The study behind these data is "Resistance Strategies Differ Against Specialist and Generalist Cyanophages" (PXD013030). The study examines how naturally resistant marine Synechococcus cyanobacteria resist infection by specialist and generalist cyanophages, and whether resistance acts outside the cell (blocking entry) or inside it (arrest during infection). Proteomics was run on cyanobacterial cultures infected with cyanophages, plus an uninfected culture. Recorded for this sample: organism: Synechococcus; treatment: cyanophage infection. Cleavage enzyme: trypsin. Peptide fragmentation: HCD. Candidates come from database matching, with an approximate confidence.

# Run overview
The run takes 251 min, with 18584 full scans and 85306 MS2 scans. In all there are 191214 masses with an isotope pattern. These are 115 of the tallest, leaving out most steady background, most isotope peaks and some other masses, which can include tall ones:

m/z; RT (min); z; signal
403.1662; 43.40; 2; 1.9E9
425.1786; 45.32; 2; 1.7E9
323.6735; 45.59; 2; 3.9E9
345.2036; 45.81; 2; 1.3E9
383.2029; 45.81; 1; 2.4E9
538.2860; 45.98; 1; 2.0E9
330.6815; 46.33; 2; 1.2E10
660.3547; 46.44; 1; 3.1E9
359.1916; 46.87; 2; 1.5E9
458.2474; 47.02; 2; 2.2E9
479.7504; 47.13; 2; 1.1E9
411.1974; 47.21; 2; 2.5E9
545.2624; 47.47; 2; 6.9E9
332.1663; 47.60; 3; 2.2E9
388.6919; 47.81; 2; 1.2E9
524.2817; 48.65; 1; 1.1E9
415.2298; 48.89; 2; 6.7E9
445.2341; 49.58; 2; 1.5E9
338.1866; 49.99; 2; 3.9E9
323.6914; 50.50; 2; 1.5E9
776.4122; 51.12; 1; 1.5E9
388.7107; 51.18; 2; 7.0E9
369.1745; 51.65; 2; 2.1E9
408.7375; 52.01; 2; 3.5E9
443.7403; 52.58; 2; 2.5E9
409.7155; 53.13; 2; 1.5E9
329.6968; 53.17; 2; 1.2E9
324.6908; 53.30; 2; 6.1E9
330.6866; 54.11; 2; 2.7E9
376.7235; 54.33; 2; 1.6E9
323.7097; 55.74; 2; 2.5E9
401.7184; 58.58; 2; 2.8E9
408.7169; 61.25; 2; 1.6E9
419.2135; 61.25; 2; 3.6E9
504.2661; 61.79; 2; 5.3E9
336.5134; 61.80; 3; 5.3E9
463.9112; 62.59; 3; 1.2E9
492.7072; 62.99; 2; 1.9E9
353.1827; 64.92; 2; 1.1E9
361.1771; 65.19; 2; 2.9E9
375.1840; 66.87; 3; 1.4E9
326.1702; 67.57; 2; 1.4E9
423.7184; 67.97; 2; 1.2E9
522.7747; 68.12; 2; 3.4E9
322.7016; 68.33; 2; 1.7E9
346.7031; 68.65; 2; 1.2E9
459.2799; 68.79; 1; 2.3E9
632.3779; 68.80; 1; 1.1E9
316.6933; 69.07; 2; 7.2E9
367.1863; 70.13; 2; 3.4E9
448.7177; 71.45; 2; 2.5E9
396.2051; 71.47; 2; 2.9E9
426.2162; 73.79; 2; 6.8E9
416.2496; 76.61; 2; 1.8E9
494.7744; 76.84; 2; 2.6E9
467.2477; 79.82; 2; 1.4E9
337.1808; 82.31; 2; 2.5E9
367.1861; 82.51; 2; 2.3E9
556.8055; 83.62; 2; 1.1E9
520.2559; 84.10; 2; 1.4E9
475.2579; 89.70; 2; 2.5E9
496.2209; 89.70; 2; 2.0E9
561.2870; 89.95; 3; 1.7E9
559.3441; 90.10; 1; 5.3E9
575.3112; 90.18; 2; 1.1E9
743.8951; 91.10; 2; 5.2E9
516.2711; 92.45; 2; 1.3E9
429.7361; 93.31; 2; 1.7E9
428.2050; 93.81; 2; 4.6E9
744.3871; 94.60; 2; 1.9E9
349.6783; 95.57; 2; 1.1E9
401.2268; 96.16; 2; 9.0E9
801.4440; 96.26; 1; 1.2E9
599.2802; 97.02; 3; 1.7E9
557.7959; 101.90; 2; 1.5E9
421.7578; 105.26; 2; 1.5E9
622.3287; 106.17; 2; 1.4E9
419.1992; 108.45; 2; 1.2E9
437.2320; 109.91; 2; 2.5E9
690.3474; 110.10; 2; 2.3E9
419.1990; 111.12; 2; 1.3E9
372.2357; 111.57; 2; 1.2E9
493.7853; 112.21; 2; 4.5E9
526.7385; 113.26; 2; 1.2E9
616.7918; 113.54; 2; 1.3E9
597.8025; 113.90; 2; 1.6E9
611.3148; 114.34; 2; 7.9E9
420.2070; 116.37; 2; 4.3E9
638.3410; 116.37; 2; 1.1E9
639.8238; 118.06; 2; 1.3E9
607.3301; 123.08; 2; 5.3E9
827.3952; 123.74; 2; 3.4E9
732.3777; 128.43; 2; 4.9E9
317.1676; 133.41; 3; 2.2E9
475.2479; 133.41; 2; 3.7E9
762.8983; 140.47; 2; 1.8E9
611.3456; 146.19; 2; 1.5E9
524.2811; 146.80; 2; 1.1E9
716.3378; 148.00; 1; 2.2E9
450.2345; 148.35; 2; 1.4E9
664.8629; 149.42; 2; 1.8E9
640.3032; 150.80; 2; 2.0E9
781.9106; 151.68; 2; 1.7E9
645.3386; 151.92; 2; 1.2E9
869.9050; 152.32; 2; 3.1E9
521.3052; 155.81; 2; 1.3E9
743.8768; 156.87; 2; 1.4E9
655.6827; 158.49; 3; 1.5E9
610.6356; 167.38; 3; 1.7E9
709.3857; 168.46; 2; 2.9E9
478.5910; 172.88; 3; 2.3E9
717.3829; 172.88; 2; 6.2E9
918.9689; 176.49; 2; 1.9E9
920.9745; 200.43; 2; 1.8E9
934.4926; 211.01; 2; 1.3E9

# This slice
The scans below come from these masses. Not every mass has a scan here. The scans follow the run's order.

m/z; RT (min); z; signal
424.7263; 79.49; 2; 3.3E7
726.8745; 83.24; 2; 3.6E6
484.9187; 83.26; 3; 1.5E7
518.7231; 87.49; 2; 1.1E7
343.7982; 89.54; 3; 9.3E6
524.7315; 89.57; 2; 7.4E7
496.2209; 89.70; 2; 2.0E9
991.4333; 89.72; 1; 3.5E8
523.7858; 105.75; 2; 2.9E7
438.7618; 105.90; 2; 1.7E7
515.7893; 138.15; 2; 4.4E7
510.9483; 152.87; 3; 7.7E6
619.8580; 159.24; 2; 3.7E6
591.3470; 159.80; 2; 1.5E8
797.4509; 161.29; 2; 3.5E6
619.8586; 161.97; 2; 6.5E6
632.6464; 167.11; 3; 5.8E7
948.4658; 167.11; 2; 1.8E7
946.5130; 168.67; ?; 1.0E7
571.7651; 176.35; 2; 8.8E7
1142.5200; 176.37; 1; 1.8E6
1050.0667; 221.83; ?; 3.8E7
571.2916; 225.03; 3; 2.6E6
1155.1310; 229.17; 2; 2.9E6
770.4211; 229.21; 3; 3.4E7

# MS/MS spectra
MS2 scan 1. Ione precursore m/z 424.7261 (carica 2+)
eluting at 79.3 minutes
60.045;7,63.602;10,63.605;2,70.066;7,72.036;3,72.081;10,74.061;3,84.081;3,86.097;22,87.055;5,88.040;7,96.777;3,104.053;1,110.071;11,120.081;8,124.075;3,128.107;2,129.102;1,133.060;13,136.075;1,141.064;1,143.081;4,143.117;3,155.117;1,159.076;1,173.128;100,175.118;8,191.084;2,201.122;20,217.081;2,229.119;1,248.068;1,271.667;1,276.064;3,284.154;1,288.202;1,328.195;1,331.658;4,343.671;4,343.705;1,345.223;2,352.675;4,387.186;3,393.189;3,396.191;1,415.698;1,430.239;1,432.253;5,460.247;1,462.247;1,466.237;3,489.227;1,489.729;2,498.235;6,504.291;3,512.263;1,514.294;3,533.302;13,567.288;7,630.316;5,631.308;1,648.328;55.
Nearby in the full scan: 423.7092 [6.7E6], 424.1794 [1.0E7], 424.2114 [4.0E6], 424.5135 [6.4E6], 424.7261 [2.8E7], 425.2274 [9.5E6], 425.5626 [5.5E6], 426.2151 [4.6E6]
Match: SIDTSGIR
Reliability: secure, 99%
Ions assigned: {"a1": 60.045, "imm(T)": 74.061, "imm(L/I)": 86.097, "imm(D)": 88.040, "a2": 173.128, "y1": 175.118, "b2": 201.122, "internal-DT": 217.081, "internal-ID": 229.119, "y2": 288.202, "y3-NH3": 328.195, "y3": 345.223, "y4": 432.253, "y5": 533.302, "y6-H2O": 630.316, "y6-NH3": 631.308, "y6": 648.328}

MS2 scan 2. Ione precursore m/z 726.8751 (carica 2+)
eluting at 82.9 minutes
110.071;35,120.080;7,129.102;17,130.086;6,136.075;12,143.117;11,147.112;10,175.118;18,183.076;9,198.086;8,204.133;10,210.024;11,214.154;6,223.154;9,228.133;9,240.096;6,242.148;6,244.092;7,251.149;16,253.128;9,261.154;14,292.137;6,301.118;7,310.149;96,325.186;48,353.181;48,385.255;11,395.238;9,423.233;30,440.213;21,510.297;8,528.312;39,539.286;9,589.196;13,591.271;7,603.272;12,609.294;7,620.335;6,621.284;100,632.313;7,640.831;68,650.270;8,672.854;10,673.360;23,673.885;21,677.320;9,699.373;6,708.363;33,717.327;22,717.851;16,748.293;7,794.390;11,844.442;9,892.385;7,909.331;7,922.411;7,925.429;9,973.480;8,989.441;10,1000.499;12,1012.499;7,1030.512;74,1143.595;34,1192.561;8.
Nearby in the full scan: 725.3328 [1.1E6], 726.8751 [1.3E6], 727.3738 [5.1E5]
Match: TAHIGETNTPGLGGK
Reliability: secure, 99%
Ions assigned: {"imm(H)": 110.071, "y1-H2O": 129.102, "y1-NH3": 130.086, "y1": 147.112, "y2": 204.133, "internal-HI-CO": 223.154, "internal-GLG": 228.133, "internal-HI": 251.149, "y3": 261.154, "b3-H2O": 292.137, "b3": 310.149, "internal-PGLG": 325.186, "a4": 395.238, "b4": 423.233, "y6": 528.312, "b6": 609.294, "y13-NH3²⁺": 632.313, "y13²⁺": 640.831, "y9": 844.442, "b9": 925.429, "y10": 973.480, "y11-H2O": 1012.499, "y11": 1030.512, "y12": 1143.595}

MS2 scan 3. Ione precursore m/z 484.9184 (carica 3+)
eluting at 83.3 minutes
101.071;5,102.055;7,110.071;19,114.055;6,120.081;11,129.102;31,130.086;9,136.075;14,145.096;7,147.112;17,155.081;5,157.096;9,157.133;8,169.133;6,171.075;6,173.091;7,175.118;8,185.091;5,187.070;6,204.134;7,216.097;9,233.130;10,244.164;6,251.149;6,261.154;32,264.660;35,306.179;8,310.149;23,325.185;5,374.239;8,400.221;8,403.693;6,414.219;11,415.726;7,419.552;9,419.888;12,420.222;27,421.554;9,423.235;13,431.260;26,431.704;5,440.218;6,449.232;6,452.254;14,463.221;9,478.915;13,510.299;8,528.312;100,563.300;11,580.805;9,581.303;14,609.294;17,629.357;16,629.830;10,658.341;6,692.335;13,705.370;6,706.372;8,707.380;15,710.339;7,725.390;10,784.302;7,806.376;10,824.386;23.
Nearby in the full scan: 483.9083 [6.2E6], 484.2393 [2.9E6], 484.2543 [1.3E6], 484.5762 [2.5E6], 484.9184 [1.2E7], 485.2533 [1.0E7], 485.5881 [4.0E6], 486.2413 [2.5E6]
Same neutral mass as scan 2, in a different charge state and at about the same time. Shared peaks include that scan's b3, b4, b6, y1, y2, y3 and y6.
Match: TAHIGETNTPGLGGK
Reliability: secure, 99%
Ions assigned: {"imm(E)": 102.055, "imm(H)": 110.071, "y1-H2O": 129.102, "y1-NH3": 130.086, "a2": 145.096, "y1": 147.112, "b2-H2O": 155.081, "b2": 173.091, "internal-GE": 187.070, "y2": 204.134, "internal-TN": 216.097, "internal-HI": 251.149, "y3": 261.154, "y6²⁺": 264.660, "y7-H2O²⁺": 306.179, "b3": 310.149, "internal-PGLG": 325.185, "y4": 374.239, "b8-H2O²⁺": 403.693, "y9-NH3²⁺": 414.219, "b4": 423.235, "y5": 431.260, "b9²⁺": 463.221, "precursor-H2O³⁺": 478.915, "y6": 528.312, "y12-H2O²⁺": 563.300, "a6": 581.303, "b6": 609.294, "y7": 629.357, "b7-H2O": 692.335, "b7": 710.339, "y8-H2O": 725.390, "b8-H2O": 806.376, "b8": 824.386}

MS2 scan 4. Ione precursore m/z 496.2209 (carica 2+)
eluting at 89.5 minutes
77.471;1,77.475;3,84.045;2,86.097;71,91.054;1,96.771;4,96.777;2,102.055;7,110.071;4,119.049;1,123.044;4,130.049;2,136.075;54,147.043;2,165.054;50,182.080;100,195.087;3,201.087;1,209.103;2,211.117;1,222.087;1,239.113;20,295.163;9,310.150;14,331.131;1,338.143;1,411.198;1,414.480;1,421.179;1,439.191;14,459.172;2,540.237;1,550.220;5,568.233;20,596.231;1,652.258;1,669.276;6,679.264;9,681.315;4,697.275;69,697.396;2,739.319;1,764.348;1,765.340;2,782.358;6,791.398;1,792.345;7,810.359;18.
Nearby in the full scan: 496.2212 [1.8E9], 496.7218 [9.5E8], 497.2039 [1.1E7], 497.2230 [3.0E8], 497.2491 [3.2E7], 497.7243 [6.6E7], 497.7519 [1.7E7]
Match: THAEEELY
Reliability: secure, 99%
Ions assigned: {"imm(E-H2O)": 84.045, "imm(L/I)": 86.097, "imm(E)": 102.055, "imm(H)": 110.071, "imm(Y)": 136.075, "y1": 182.080, "internal-AE": 201.087, "internal-HA": 209.103, "a2": 211.117, "b2": 239.113, "y2": 295.163, "b3": 310.150, "internal-HAE": 338.143, "a4": 411.198, "b4-H2O": 421.179, "b4": 439.191, "internal-AEEE": 459.172, "a5": 540.237, "b5-H2O": 550.220, "b5": 568.233, "a6": 669.276, "b6-H2O": 679.264, "b6": 697.275, "b7-H2O": 792.345, "b7": 810.359}

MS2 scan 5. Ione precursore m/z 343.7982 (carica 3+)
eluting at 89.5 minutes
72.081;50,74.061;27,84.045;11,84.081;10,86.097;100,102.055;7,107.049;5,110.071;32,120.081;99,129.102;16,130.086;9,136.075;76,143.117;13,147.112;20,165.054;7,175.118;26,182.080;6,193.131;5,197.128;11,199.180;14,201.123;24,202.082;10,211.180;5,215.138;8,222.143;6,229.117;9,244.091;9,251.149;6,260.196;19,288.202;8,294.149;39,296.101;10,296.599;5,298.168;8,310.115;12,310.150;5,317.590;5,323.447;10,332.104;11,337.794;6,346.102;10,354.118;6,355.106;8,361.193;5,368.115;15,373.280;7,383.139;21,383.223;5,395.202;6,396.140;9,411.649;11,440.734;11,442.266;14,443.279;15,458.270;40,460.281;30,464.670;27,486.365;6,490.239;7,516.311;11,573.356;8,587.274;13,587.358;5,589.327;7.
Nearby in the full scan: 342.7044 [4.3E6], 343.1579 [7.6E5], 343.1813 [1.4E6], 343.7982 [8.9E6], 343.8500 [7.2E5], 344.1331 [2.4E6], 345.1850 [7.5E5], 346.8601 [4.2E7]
Match: unidentified

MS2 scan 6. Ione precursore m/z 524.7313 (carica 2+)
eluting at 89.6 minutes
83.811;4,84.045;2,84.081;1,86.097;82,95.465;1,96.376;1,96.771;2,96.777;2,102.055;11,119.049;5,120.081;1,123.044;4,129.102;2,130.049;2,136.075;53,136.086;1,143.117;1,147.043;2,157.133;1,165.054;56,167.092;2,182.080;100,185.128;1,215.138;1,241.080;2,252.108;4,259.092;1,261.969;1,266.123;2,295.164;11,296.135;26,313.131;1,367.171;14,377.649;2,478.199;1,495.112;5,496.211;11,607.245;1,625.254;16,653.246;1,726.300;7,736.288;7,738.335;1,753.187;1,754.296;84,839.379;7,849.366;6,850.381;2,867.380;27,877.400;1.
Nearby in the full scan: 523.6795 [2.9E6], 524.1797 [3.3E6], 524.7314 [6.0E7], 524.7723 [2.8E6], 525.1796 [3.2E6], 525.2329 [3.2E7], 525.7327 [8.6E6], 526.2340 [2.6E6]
Relative to scan 4, the neutral mass is about 57.02 Da heavier. Recurring here: that scan's y1 and y2. Moved by the same mass: scan 4's b2 to 296.135, b3 to 367.171, b4 to 496.211, b5 to 625.254, b6 to 754.296.
Match: TH(cam)AEEELY
Reliability: uncertain, 60%
Other possibilities: (cam)-THAEEELY (outside chance, 15%)
Ions assigned, taking the likeliest candidate: {"imm(E-H2O)": 84.045, "imm(L/I)": 86.097, "imm(E)": 102.055, "imm(Y)": 136.075, "y1": 182.080, "internal-EE-H2O": 241.080, "internal-EE": 259.092, "internal-H(cam)A": 266.123, "y2": 295.164, "b2": 296.135, "b5²⁺": 313.131, "b3": 367.171, "b6²⁺": 377.649, "b4-H2O": 478.199, "b4": 496.211, "b5-H2O": 607.245, "b5": 625.254, "a6": 726.300, "b6-H2O": 736.288, "b6": 754.296, "b7-H2O": 849.366, "b7": 867.380}

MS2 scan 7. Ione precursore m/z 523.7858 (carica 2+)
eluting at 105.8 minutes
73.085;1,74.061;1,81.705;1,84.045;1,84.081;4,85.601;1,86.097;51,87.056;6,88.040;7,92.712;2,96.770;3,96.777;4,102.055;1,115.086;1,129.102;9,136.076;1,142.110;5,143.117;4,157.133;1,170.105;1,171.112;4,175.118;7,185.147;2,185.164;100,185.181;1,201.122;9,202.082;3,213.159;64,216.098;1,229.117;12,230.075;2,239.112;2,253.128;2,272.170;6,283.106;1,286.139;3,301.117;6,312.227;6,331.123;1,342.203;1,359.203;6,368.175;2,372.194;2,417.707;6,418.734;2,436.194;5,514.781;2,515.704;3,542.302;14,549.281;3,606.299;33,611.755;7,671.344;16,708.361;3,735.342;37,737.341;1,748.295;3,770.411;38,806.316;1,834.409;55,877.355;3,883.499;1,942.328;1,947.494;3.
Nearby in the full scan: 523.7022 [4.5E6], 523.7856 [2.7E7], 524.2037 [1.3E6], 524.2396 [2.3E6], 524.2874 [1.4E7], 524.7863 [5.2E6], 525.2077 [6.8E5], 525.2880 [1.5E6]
Match: VIVEGLNM(ox)R
Reliability: secure, 99%
Ions assigned: {"imm(E-H2O)": 84.045, "imm(L/I)": 86.097, "imm(N)": 87.056, "imm(E)": 102.055, "internal-GL-CO": 143.117, "internal-GL": 171.112, "y1": 175.118, "a2": 185.164, "internal-VE-CO": 201.122, "b2": 213.159, "internal-VE": 229.117, "internal-VEG": 286.139, "b3": 312.227, "internal-IVE": 342.203, "y6²⁺": 368.175, "y3-CH4SO": 372.194, "y7²⁺": 417.707, "y3": 436.194, "precursor-H2O²⁺": 514.781, "y5-CH4SO": 542.302, "y4": 549.281, "y5": 606.299, "y6-CH4SO": 671.344, "y6": 735.342, "y7-CH4SO": 770.411, "y7": 834.409, "y8-CH4SO": 883.499, "y8": 947.494}

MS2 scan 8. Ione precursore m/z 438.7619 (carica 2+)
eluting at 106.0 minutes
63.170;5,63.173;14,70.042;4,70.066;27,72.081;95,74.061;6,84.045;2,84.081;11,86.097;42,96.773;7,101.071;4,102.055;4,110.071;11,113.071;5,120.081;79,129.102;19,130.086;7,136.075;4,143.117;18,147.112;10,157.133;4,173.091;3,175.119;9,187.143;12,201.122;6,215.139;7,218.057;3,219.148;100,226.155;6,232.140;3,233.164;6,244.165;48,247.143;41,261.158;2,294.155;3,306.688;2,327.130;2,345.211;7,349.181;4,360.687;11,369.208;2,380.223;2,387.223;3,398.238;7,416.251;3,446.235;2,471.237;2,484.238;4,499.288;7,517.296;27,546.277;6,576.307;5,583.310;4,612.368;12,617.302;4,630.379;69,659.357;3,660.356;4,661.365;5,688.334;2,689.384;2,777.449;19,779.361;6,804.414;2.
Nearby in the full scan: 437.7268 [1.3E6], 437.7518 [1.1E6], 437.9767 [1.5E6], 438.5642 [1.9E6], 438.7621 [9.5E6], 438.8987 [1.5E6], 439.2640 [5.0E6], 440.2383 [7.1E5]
Match: VFLTATPK
Reliability: secure, 99%
Ions assigned: {"imm(P)": 70.066, "imm(V)": 72.081, "imm(T)": 74.061, "imm(K-NH3)": 84.081, "imm(L/I)": 86.097, "imm(F)": 120.081, "y1-H2O": 129.102, "y1-NH3": 130.086, "y1": 147.112, "internal-TA": 173.091, "internal-LT-CO": 187.143, "internal-LT": 215.139, "a2": 219.148, "y2-H2O": 226.155, "internal-FL-CO": 233.164, "y2": 244.165, "b2": 247.143, "internal-FL": 261.158, "y6-H2O²⁺": 306.688, "y3": 345.211, "y7-H2O²⁺": 380.223, "internal-LTAT": 387.223, "y4-H2O": 398.238, "y4": 416.251, "y5-H2O": 499.288, "y5": 517.296, "y6-H2O": 612.368, "y6": 630.379, "y7": 777.449}

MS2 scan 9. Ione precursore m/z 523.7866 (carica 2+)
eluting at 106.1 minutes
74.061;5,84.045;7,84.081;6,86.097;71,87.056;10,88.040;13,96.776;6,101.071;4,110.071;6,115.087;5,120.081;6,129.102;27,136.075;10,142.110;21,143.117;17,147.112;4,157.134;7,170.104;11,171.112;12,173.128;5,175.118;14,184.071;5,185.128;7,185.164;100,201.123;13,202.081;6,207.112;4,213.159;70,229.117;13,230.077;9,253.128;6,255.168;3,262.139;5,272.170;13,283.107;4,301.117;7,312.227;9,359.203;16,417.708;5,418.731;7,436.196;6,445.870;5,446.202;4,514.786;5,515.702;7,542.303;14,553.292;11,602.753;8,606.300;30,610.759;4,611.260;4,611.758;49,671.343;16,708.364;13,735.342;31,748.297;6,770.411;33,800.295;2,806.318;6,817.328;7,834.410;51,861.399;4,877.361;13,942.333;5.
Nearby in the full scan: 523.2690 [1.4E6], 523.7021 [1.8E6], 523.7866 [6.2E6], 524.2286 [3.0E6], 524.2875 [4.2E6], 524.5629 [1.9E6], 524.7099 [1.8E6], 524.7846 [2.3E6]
Same precursor as scan 7 and at about the same time. Recurring here: scan 7's b2, b3, y1, y3, y5, y6, y7 and y7²⁺.
Match: VIVEGLNM(ox)R
Reliability: secure, 99%
Ions assigned: {"imm(E-H2O)": 84.045, "imm(L/I)": 86.097, "imm(N)": 87.056, "internal-GL-CO": 143.117, "internal-GL": 171.112, "y1": 175.118, "a2": 185.164, "internal-VE-CO": 201.123, "b2": 213.159, "internal-VE": 229.117, "b3": 312.227, "y7²⁺": 417.708, "y3": 436.196, "y5-CH4SO": 542.303, "y5": 606.300, "y6-CH4SO": 671.343, "y6": 735.342, "y7-CH4SO": 770.411, "y7": 834.410}

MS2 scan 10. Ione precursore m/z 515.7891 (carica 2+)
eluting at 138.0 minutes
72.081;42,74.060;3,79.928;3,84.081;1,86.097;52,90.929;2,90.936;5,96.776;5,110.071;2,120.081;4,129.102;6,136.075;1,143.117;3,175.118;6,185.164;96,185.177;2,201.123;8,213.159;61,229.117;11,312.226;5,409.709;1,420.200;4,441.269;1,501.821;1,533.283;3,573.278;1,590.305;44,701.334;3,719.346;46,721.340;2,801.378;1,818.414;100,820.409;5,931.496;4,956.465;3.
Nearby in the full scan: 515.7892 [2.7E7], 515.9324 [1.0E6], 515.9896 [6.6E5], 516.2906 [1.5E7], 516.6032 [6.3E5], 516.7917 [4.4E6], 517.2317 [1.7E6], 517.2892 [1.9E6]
Compared with scan 7, the neutral mass is about 15.99 Da lighter. Shared peaks include that scan's b2, b3 and y1. Moved by the same mass: scan 7's y3 to 420.200, y4 to 533.283, y5 to 590.305, y6 to 719.346, y7 to 818.414.
Match: VIVEGLNMR
Reliability: secure, 99%
Ions assigned: {"imm(V)": 72.081, "imm(L/I)": 86.097, "y1": 175.118, "a2": 185.164, "internal-VE-CO": 201.123, "b2": 213.159, "internal-VE": 229.117, "b3": 312.226, "y7²⁺": 409.709, "y3": 420.200, "b4": 441.269, "y4": 533.283, "y5-NH3": 573.278, "y5": 590.305, "y6-H2O": 701.334, "y6": 719.346, "y7": 818.414, "y8": 931.496}

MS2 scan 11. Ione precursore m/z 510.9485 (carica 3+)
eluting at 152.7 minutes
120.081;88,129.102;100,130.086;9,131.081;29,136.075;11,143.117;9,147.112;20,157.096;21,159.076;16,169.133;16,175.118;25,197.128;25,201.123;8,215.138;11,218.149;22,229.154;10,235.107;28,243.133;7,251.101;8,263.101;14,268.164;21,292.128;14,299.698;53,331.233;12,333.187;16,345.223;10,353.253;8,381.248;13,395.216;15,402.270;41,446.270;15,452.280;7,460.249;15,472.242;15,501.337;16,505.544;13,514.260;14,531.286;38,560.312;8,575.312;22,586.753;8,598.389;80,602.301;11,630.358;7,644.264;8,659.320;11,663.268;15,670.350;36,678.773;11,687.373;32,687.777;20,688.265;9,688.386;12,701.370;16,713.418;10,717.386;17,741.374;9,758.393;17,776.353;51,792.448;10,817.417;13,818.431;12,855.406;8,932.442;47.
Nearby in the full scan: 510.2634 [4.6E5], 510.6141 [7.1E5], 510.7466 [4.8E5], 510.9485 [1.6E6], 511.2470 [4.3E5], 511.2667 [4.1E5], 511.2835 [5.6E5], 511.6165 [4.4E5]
Match: GVIREDFDPVAIAK selected as M+1
Reliability: secure, 99%
Ions assigned: {"imm(F)": 120.081, "a2": 129.102, "y1-NH3": 130.086, "y1": 147.112, "b2": 157.096, "internal-PV-CO": 169.133, "internal-PV": 197.128, "y2-NH3": 201.123, "y2": 218.149, "internal-DF-CO": 235.107, "internal-DF": 263.101, "internal-PVA": 268.164, "y6²⁺": 299.698, "y3": 331.233, "internal-PVAI": 381.248, "y4": 402.270, "y5": 501.337, "internal-IRED": 514.260, "y6": 598.389, "b6": 670.350, "y12²⁺": 687.373, "y7": 713.418, "b7": 817.417, "b8": 932.442}

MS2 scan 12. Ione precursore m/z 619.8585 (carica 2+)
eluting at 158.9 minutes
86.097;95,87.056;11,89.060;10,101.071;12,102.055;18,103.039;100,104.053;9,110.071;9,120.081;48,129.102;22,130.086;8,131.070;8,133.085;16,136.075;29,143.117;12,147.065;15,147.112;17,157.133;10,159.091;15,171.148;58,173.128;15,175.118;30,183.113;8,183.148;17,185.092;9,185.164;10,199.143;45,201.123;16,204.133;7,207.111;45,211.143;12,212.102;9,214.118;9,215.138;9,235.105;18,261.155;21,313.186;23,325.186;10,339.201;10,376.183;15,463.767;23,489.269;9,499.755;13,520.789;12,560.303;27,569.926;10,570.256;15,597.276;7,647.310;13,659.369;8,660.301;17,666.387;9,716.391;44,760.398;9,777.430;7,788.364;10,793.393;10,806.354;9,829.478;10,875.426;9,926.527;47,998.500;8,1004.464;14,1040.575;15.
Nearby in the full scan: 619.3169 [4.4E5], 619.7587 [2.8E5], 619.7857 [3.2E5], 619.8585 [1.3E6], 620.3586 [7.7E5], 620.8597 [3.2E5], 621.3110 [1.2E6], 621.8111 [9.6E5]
Match: VVNPLGVAID(cam)GK
Reliability: favoured, 70%
Ions assigned: {"imm(L/I)": 86.097, "imm(N)": 87.056, "y1-H2O": 129.102, "y1-NH3": 130.086, "y1": 147.112, "a2": 171.148, "b2": 199.143, "y2": 204.133, "b3": 313.186, "internal-NPL": 325.186, "y3": 376.183, "y9²⁺": 463.767, "y4": 489.269, "y10²⁺": 520.789, "y5": 560.303, "y6": 659.369, "y7": 716.391, "y8": 829.478, "y9": 926.527, "y10": 1040.575}

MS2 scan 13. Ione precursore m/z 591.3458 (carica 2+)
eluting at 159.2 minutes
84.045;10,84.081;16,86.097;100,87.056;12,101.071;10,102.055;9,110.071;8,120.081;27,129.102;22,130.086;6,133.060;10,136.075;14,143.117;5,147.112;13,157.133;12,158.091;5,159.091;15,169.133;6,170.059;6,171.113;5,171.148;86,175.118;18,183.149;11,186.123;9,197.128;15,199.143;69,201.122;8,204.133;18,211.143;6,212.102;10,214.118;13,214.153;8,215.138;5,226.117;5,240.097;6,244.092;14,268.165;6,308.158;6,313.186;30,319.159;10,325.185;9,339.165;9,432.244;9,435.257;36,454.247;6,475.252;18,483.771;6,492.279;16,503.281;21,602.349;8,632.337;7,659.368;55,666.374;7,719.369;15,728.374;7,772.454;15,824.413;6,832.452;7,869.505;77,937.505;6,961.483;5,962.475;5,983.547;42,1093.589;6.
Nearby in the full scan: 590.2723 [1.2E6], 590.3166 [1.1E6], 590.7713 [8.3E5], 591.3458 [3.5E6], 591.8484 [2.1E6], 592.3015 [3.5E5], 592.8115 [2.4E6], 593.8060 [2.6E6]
Match: VVNPLGVAIDGK
Reliability: secure, 99%
Ions assigned: {"imm(K-NH3)": 84.081, "imm(L/I)": 86.097, "imm(N)": 87.056, "y1-H2O": 129.102, "y1-NH3": 130.086, "internal-LG-CO": 143.117, "y1": 147.112, "internal-LG": 171.113, "a2": 171.148, "internal-PL-CO": 183.149, "y2-H2O": 186.123, "b2": 199.143, "y2": 204.133, "internal-PL": 211.143, "internal-NP": 212.102, "internal-VN": 214.118, "internal-PLG": 268.165, "b3": 313.186, "y3": 319.159, "internal-NPL": 325.185, "y4": 432.244, "y9²⁺": 435.257, "y10²⁺": 492.279, "y5": 503.281, "y6": 602.349, "y7": 659.368, "y8": 772.454, "y9": 869.505, "y10": 983.547}

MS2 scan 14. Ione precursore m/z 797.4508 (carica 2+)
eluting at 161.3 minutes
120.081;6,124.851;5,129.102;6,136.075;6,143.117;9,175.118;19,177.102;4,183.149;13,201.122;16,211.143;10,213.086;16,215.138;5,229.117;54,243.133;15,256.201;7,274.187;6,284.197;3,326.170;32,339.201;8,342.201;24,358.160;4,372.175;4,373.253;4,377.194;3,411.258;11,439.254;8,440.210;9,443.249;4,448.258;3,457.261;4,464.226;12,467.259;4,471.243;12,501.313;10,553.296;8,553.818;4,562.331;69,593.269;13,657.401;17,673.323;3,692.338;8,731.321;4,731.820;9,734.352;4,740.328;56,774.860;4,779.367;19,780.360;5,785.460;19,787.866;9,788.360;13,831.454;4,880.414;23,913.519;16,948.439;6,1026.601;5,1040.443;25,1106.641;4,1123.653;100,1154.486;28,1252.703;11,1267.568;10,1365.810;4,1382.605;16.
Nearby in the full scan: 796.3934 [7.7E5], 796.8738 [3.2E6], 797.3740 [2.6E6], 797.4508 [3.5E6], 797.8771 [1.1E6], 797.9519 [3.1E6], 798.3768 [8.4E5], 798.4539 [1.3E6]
Match: VELEPLQQGVQVVR
Reliability: secure, 99%
Ions assigned: {"y1": 175.118, "a2": 201.122, "internal-EL-CO": 215.138, "b2": 229.117, "internal-EL": 243.133, "y2": 274.187, "internal-PLQ": 339.201, "b3": 342.201, "internal-ELE": 372.175, "y3": 373.253, "a4": 443.249, "y8²⁺": 457.261, "internal-PLQQ": 467.259, "b4": 471.243, "y4": 501.313, "y10-NH3²⁺": 553.818, "y10²⁺": 562.331, "y6": 657.401, "y7": 785.460, "y8": 913.519, "y9": 1026.601, "y10": 1123.653, "y11": 1252.703}
Probable second peptide in the scan: LPDLNC(cam)TSVESAMR (2+), giving b2 211.143, b3 326.170, y3 377.194, b4 439.254, y4 464.226, b5 553.296, y5 593.269, y6 692.338, y7 779.367, y8 880.414, y9 1040.443, y10 1154.486, y11 1267.568, y12 1382.605

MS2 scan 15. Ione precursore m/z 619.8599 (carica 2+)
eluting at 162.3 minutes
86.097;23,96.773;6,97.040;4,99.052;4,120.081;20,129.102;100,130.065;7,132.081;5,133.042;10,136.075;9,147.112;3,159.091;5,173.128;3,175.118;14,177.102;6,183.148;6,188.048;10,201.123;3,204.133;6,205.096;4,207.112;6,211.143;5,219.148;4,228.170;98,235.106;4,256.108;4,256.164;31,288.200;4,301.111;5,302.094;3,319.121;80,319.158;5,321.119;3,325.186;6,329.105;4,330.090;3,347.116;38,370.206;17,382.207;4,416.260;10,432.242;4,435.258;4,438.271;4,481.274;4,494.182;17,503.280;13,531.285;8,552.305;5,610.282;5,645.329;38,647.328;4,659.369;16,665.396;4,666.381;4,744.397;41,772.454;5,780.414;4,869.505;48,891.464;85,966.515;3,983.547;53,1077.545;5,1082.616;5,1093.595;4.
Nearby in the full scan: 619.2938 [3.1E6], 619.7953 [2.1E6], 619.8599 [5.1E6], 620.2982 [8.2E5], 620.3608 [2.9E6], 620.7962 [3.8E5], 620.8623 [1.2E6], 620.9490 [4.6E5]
Relative to scan 13, this peptide measures about 57.03 Da heavier. Recurring here: scan 13's y3, y4, y5, y7, y8, y9, y9²⁺ and y10. Shifted by that mass: scan 13's b2 to 256.164, b3 to 370.206.
Match: (cam)-VVNPLGVAIDGK
Reliability: probable, 85%
Ions assigned: {"imm(L/I)": 86.097, "a1": 129.102, "y1": 147.112, "internal-PL-CO": 183.148, "y2": 204.133, "internal-PL": 211.143, "a2": 228.170, "b2": 256.164, "y3": 319.158, "internal-NPL": 325.186, "b3": 370.206, "internal-NPLG": 382.207, "y4": 432.242, "y9²⁺": 435.258, "internal-PLGVA": 438.271, "y5": 503.280, "y7": 659.369, "y8": 772.454, "y9": 869.505, "y10-NH3": 966.515, "y10": 983.547, "y11": 1082.616}

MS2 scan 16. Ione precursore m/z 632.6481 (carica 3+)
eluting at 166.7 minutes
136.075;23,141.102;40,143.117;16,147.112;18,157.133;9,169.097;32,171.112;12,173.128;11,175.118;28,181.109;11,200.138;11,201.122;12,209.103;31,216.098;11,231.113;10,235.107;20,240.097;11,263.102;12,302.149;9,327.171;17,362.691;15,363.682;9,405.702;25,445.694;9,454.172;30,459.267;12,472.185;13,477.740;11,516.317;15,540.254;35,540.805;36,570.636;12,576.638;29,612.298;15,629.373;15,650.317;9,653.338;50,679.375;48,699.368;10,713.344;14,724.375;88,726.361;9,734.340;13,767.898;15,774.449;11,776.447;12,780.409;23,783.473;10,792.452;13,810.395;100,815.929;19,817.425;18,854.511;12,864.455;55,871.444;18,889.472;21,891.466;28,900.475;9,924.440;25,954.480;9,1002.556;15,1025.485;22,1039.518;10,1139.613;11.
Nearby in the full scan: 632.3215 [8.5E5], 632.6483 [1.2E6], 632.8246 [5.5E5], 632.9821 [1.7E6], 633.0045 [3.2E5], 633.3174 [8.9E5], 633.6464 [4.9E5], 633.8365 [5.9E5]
Match: HAP(ox)AFLAFTNPTTNSYK
Reliability: favoured, 70%
Ions assigned: {"imm(Y)": 136.075, "y1": 147.112, "a2": 181.109, "b2": 209.103, "b6²⁺": 327.171, "b7²⁺": 362.691, "y7²⁺": 405.702, "b9-H2O²⁺": 477.740, "b5": 540.254, "y5": 612.298, "b6": 653.338, "y6": 713.344, "b7": 724.375, "y7": 810.395, "b8": 871.444, "y8": 924.440, "b9-H2O": 954.480, "y9": 1025.485}

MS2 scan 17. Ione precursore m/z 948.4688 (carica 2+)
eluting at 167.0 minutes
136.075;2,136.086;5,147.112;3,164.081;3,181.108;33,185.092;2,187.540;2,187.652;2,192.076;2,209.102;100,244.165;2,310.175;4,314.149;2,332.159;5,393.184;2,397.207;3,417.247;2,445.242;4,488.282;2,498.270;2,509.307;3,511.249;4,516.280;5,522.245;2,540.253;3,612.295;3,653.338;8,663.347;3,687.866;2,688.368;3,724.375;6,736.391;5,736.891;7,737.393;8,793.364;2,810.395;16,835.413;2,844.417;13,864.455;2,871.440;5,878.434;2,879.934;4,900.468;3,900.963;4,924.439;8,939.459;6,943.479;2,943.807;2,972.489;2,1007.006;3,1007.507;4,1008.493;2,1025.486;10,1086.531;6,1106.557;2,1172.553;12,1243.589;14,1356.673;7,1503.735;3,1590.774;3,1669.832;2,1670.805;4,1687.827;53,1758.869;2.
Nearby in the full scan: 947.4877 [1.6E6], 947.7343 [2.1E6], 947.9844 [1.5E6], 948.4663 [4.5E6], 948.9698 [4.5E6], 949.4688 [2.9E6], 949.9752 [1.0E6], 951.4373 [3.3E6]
Match: HAP(ox)AFLAFTNPTTNSYK
Reliability: uncertain, 60%
Ions assigned: {"imm(Y)": 136.075, "y1": 147.112, "a2": 181.108, "internal-AP(ox)": 185.092, "b2": 209.102, "y2": 310.175, "internal-P(ox)AF": 332.159, "b4": 393.184, "y3": 397.207, "internal-P(ox)AFL": 445.242, "y4": 511.249, "internal-P(ox)AFLA": 516.280, "b5-H2O": 522.245, "b5": 540.253, "y5": 612.295, "b6": 653.338, "internal-P(ox)AFLAF": 663.347, "b7": 724.375, "y7-NH3": 793.364, "y7": 810.395, "y15-H2O²⁺": 835.413, "y15²⁺": 844.417, "b8": 871.440, "y16²⁺": 879.934, "y8": 924.439, "precursor-H2O²⁺": 939.459, "b9": 972.489, "y9": 1025.486, "b10": 1086.531, "y10": 1172.553, "y11": 1243.589, "y12": 1356.673, "y13": 1503.735, "y15-NH3": 1670.805, "y15": 1687.827, "y16": 1758.869}

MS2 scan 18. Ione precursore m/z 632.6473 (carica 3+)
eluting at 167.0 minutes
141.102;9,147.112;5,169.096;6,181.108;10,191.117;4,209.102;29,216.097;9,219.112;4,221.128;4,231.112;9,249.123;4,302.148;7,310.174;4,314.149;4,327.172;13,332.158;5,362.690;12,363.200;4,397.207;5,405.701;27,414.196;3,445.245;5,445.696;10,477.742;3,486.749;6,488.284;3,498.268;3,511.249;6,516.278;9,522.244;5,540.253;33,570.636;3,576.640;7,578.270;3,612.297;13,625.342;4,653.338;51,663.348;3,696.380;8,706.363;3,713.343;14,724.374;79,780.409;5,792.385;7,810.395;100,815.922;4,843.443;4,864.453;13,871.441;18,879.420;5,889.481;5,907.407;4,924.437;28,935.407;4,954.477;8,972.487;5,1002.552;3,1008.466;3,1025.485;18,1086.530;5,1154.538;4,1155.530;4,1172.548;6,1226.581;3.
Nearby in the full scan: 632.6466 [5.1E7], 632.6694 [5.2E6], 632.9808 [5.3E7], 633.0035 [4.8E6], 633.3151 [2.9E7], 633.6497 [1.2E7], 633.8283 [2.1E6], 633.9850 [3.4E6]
Match: HAP(ox)AFLAFTNPTTNSYK
Reliability: favoured, 70%
Ions assigned: {"y1": 147.112, "a2": 181.108, "internal-AF-CO": 191.117, "b2": 209.102, "internal-TN": 216.097, "internal-AF": 219.112, "internal-FT-CO": 221.128, "internal-FT-H2O": 231.112, "internal-FT": 249.123, "y2": 310.174, "b6²⁺": 327.172, "internal-P(ox)AF": 332.158, "b7²⁺": 362.690, "y3": 397.207, "y7²⁺": 405.701, "internal-TNPT": 414.196, "internal-P(ox)AFL": 445.245, "b9-H2O²⁺": 477.742, "b9²⁺": 486.749, "y4": 511.249, "internal-P(ox)AFLA": 516.278, "b5-H2O": 522.244, "b5": 540.253, "y10-NH3²⁺": 578.270, "y5": 612.297, "a6": 625.342, "b6": 653.338, "internal-P(ox)AFLAF": 663.348, "a7": 696.380, "b7-H2O": 706.363, "y6": 713.343, "b7": 724.374, "y7-H2O": 792.385, "y7": 810.395, "a8": 843.443, "b8": 871.441, "y8-NH3": 907.407, "y8": 924.437, "b9-H2O": 954.477, "b9": 972.487, "y9-NH3": 1008.466, "y9": 1025.485, "b10": 1086.530, "y10-H2O": 1154.538, "y10-NH3": 1155.530, "y10": 1172.548}

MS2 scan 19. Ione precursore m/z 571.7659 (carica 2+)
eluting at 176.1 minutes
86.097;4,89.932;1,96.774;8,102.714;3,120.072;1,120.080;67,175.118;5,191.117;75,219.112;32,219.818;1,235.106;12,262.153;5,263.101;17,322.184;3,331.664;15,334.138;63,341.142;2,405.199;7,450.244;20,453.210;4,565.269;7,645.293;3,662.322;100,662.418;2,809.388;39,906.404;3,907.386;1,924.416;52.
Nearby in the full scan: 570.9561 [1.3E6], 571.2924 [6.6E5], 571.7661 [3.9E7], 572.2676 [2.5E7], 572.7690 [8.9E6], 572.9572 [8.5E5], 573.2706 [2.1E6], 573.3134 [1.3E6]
Match: AFDFPDQFR
Reliability: secure, 99%
Ions assigned: {"imm(F)": 120.080, "y1": 175.118, "a2": 191.117, "b2": 219.112, "internal-FD-CO": 235.106, "internal-FD": 263.101, "y2": 322.184, "y5²⁺": 331.664, "b3": 334.138, "internal-PDQ": 341.142, "y6²⁺": 405.199, "y3": 450.244, "y4": 565.269, "y5-NH3": 645.293, "y5": 662.322, "y6": 809.388, "y7-H2O": 906.404, "y7-NH3": 907.386, "y7": 924.416}

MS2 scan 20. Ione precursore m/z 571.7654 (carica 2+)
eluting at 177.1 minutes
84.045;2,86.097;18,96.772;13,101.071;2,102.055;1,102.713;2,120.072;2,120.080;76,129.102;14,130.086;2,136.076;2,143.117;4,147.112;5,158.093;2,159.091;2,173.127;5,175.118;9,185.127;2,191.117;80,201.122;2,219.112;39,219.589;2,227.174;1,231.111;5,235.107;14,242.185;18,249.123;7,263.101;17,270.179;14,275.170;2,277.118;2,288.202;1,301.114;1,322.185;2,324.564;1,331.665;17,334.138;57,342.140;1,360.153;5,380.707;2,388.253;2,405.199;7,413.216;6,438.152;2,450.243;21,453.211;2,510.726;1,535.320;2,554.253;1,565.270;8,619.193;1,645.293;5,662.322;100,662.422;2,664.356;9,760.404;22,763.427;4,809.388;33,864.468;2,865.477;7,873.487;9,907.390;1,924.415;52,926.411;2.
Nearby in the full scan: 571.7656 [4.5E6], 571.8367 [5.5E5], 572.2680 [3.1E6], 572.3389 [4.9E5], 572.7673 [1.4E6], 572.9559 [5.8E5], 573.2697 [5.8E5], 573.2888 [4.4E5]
The same precursor as scan 19. The peaks in common include that scan's y2, y3, y4, y5, y5²⁺, y6, y6²⁺ and y7.
Match: AFDFPDQFR
Reliability: secure, 99%
Ions assigned: {"imm(Q-NH3)": 84.045, "imm(Q)": 101.071, "imm(F)": 120.080, "y1-NH3": 158.093, "y1": 175.118, "a2": 191.117, "b2": 219.112, "internal-FD-CO": 235.107, "internal-FD": 263.101, "y2": 322.185, "y5²⁺": 331.665, "b3": 334.138, "internal-DFP": 360.153, "y6²⁺": 405.199, "y3": 450.243, "y4": 565.270, "y5-NH3": 645.293, "y5": 662.322, "y6": 809.388, "y7-NH3": 907.390, "y7": 924.415}

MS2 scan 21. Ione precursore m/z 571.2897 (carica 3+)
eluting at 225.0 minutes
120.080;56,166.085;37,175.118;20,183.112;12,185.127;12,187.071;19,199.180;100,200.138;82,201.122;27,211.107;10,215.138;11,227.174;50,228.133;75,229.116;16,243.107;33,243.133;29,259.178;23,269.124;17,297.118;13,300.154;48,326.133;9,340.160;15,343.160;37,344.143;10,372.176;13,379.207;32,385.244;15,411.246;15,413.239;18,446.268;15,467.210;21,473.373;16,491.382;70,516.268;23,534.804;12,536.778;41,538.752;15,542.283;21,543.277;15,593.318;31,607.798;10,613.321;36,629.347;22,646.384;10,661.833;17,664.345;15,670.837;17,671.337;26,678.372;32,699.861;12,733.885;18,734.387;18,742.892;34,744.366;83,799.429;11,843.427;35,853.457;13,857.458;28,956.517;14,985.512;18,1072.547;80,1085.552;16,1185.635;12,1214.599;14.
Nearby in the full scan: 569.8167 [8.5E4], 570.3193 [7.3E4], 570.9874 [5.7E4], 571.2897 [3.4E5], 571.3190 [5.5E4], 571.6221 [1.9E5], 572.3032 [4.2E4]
Match: AGNAALEELVMAMHVR
Reliability: secure, 99%
Ions assigned: {"y1": 175.118, "b3": 243.107, "b4-NH3": 297.118, "internal-LEE": 372.176, "y3": 411.246, "y4": 542.283, "y9²⁺": 543.277, "y10²⁺": 607.798, "y5": 613.321, "y11²⁺": 664.345, "y12²⁺": 699.861, "y6": 744.366, "y7": 843.427, "y8": 956.517, "y9": 1085.552, "y10": 1214.599}

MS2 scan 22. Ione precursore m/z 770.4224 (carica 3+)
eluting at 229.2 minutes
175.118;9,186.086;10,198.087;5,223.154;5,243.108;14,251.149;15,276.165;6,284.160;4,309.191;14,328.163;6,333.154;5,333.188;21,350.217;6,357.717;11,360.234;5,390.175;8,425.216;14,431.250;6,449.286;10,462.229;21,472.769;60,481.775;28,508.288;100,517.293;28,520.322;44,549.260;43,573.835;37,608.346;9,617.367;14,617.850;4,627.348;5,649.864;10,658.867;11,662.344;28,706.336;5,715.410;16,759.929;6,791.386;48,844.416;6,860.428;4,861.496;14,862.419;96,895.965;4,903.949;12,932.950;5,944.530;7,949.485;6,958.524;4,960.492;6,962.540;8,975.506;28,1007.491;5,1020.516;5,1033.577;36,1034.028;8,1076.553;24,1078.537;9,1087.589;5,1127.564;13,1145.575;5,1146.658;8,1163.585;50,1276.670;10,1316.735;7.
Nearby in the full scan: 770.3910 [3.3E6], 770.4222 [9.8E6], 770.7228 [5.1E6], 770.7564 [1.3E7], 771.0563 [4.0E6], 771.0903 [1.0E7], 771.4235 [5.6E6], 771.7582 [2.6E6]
Match: HLVVAPPFTAISTLAELSEGTR
Reliability: secure, 99%
Ions assigned: {"y1": 175.118, "a2": 223.154, "b2": 251.149, "y2": 276.165, "b6²⁺": 309.191, "y3": 333.188, "b3": 350.217, "b7²⁺": 357.717, "b8²⁺": 431.250, "b4": 449.286, "y4": 462.229, "b9-H2O²⁺": 472.769, "b9²⁺": 481.775, "b10-H2O²⁺": 508.288, "b10²⁺": 517.293, "b5": 520.322, "y5": 549.260, "b11²⁺": 573.835, "b12-H2O²⁺": 608.346, "internal-PPFTAI": 627.348, "b13-H2O²⁺": 658.867, "y6": 662.344, "b14-H2O²⁺": 715.410, "b15²⁺": 759.929, "y7": 791.386, "y8-H2O": 844.416, "b8": 861.496, "y8": 862.419, "b9-H2O": 944.530, "b9": 962.540, "y9": 975.506, "b10": 1033.577, "y10": 1076.553, "y11-H2O": 1145.575, "b11": 1146.658, "y11": 1163.585, "y12": 1276.670, "b13-H2O": 1316.735}

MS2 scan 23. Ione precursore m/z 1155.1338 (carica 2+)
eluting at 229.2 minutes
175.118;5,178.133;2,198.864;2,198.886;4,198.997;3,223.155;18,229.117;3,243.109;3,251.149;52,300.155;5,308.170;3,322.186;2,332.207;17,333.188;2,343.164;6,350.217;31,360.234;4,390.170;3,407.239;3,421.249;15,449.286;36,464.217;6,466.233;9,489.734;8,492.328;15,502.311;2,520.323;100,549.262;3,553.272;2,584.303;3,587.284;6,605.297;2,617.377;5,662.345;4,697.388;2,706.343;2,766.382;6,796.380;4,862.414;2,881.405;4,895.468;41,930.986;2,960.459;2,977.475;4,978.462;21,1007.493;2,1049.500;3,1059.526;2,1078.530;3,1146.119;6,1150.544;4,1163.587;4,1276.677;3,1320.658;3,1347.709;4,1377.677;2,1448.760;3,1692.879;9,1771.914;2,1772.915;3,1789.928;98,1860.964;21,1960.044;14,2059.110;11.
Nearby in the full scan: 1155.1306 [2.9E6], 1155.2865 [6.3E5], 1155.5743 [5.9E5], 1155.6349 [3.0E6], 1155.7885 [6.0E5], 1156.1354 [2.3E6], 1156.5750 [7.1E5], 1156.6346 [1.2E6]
Same neutral mass as scan 22, in a different charge state and at about the same time. Shared peaks include scan 22's b4, b5, y1, y3, y5, y6, y11 and y12.
Match: HLVVAPPFTAISTLAELSEGTR
Reliability: probable, 90%
Ions assigned: {"y1": 175.118, "a2": 223.155, "b2": 251.149, "b3-H2O": 332.207, "y3": 333.188, "b3": 350.217, "b4": 449.286, "a5": 492.328, "b5-H2O": 502.311, "b5": 520.323, "y5": 549.262, "b6": 617.377, "y6": 662.345, "y17²⁺": 895.468, "y18²⁺": 930.986, "y10-NH3": 1059.526, "precursor-H2O²⁺": 1146.119, "y11": 1163.587, "y12": 1276.677, "y13": 1347.709, "y14": 1448.760, "y16": 1692.879, "y17-H2O": 1771.914, "y17-NH3": 1772.915, "y17": 1789.928, "y18": 1860.964, "y19": 1960.044, "y20": 2059.110}

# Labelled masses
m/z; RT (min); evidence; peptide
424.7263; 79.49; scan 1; SIDTSGIR
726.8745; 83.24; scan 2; TAHIGETNTPGLGGK
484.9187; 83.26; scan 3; TAHIGETNTPGLGGK
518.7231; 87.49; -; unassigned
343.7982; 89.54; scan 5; unassigned
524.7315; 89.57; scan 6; TH(cam)AEEELY (uncertain)
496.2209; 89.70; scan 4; THAEEELY
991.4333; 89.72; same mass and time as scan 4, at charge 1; THAEEELY
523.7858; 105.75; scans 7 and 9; VIVEGLNM(ox)R
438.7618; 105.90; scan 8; VFLTATPK
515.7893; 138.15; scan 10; VIVEGLNMR
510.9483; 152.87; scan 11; GVIREDFDPVAIAK selected as M+1
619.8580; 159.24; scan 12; VVNPLGVAID(cam)GK (uncertain)
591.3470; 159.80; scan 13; VVNPLGVAIDGK
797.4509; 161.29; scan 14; VELEPLQQGVQVVR
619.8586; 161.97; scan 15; (cam)-VVNPLGVAIDGK
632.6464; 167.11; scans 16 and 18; HAP(ox)AFLAFTNPTTNSYK (uncertain)
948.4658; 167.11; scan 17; HAP(ox)AFLAFTNPTTNSYK (uncertain)
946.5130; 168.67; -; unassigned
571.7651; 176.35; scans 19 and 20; AFDFPDQFR
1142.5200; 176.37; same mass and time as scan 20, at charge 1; AFDFPDQFR
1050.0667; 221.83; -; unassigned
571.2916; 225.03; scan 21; AGNAALEELVMAMHVR
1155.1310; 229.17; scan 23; HLVVAPPFTAISTLAELSEGTR
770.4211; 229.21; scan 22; HLVVAPPFTAISTLAELSEGTR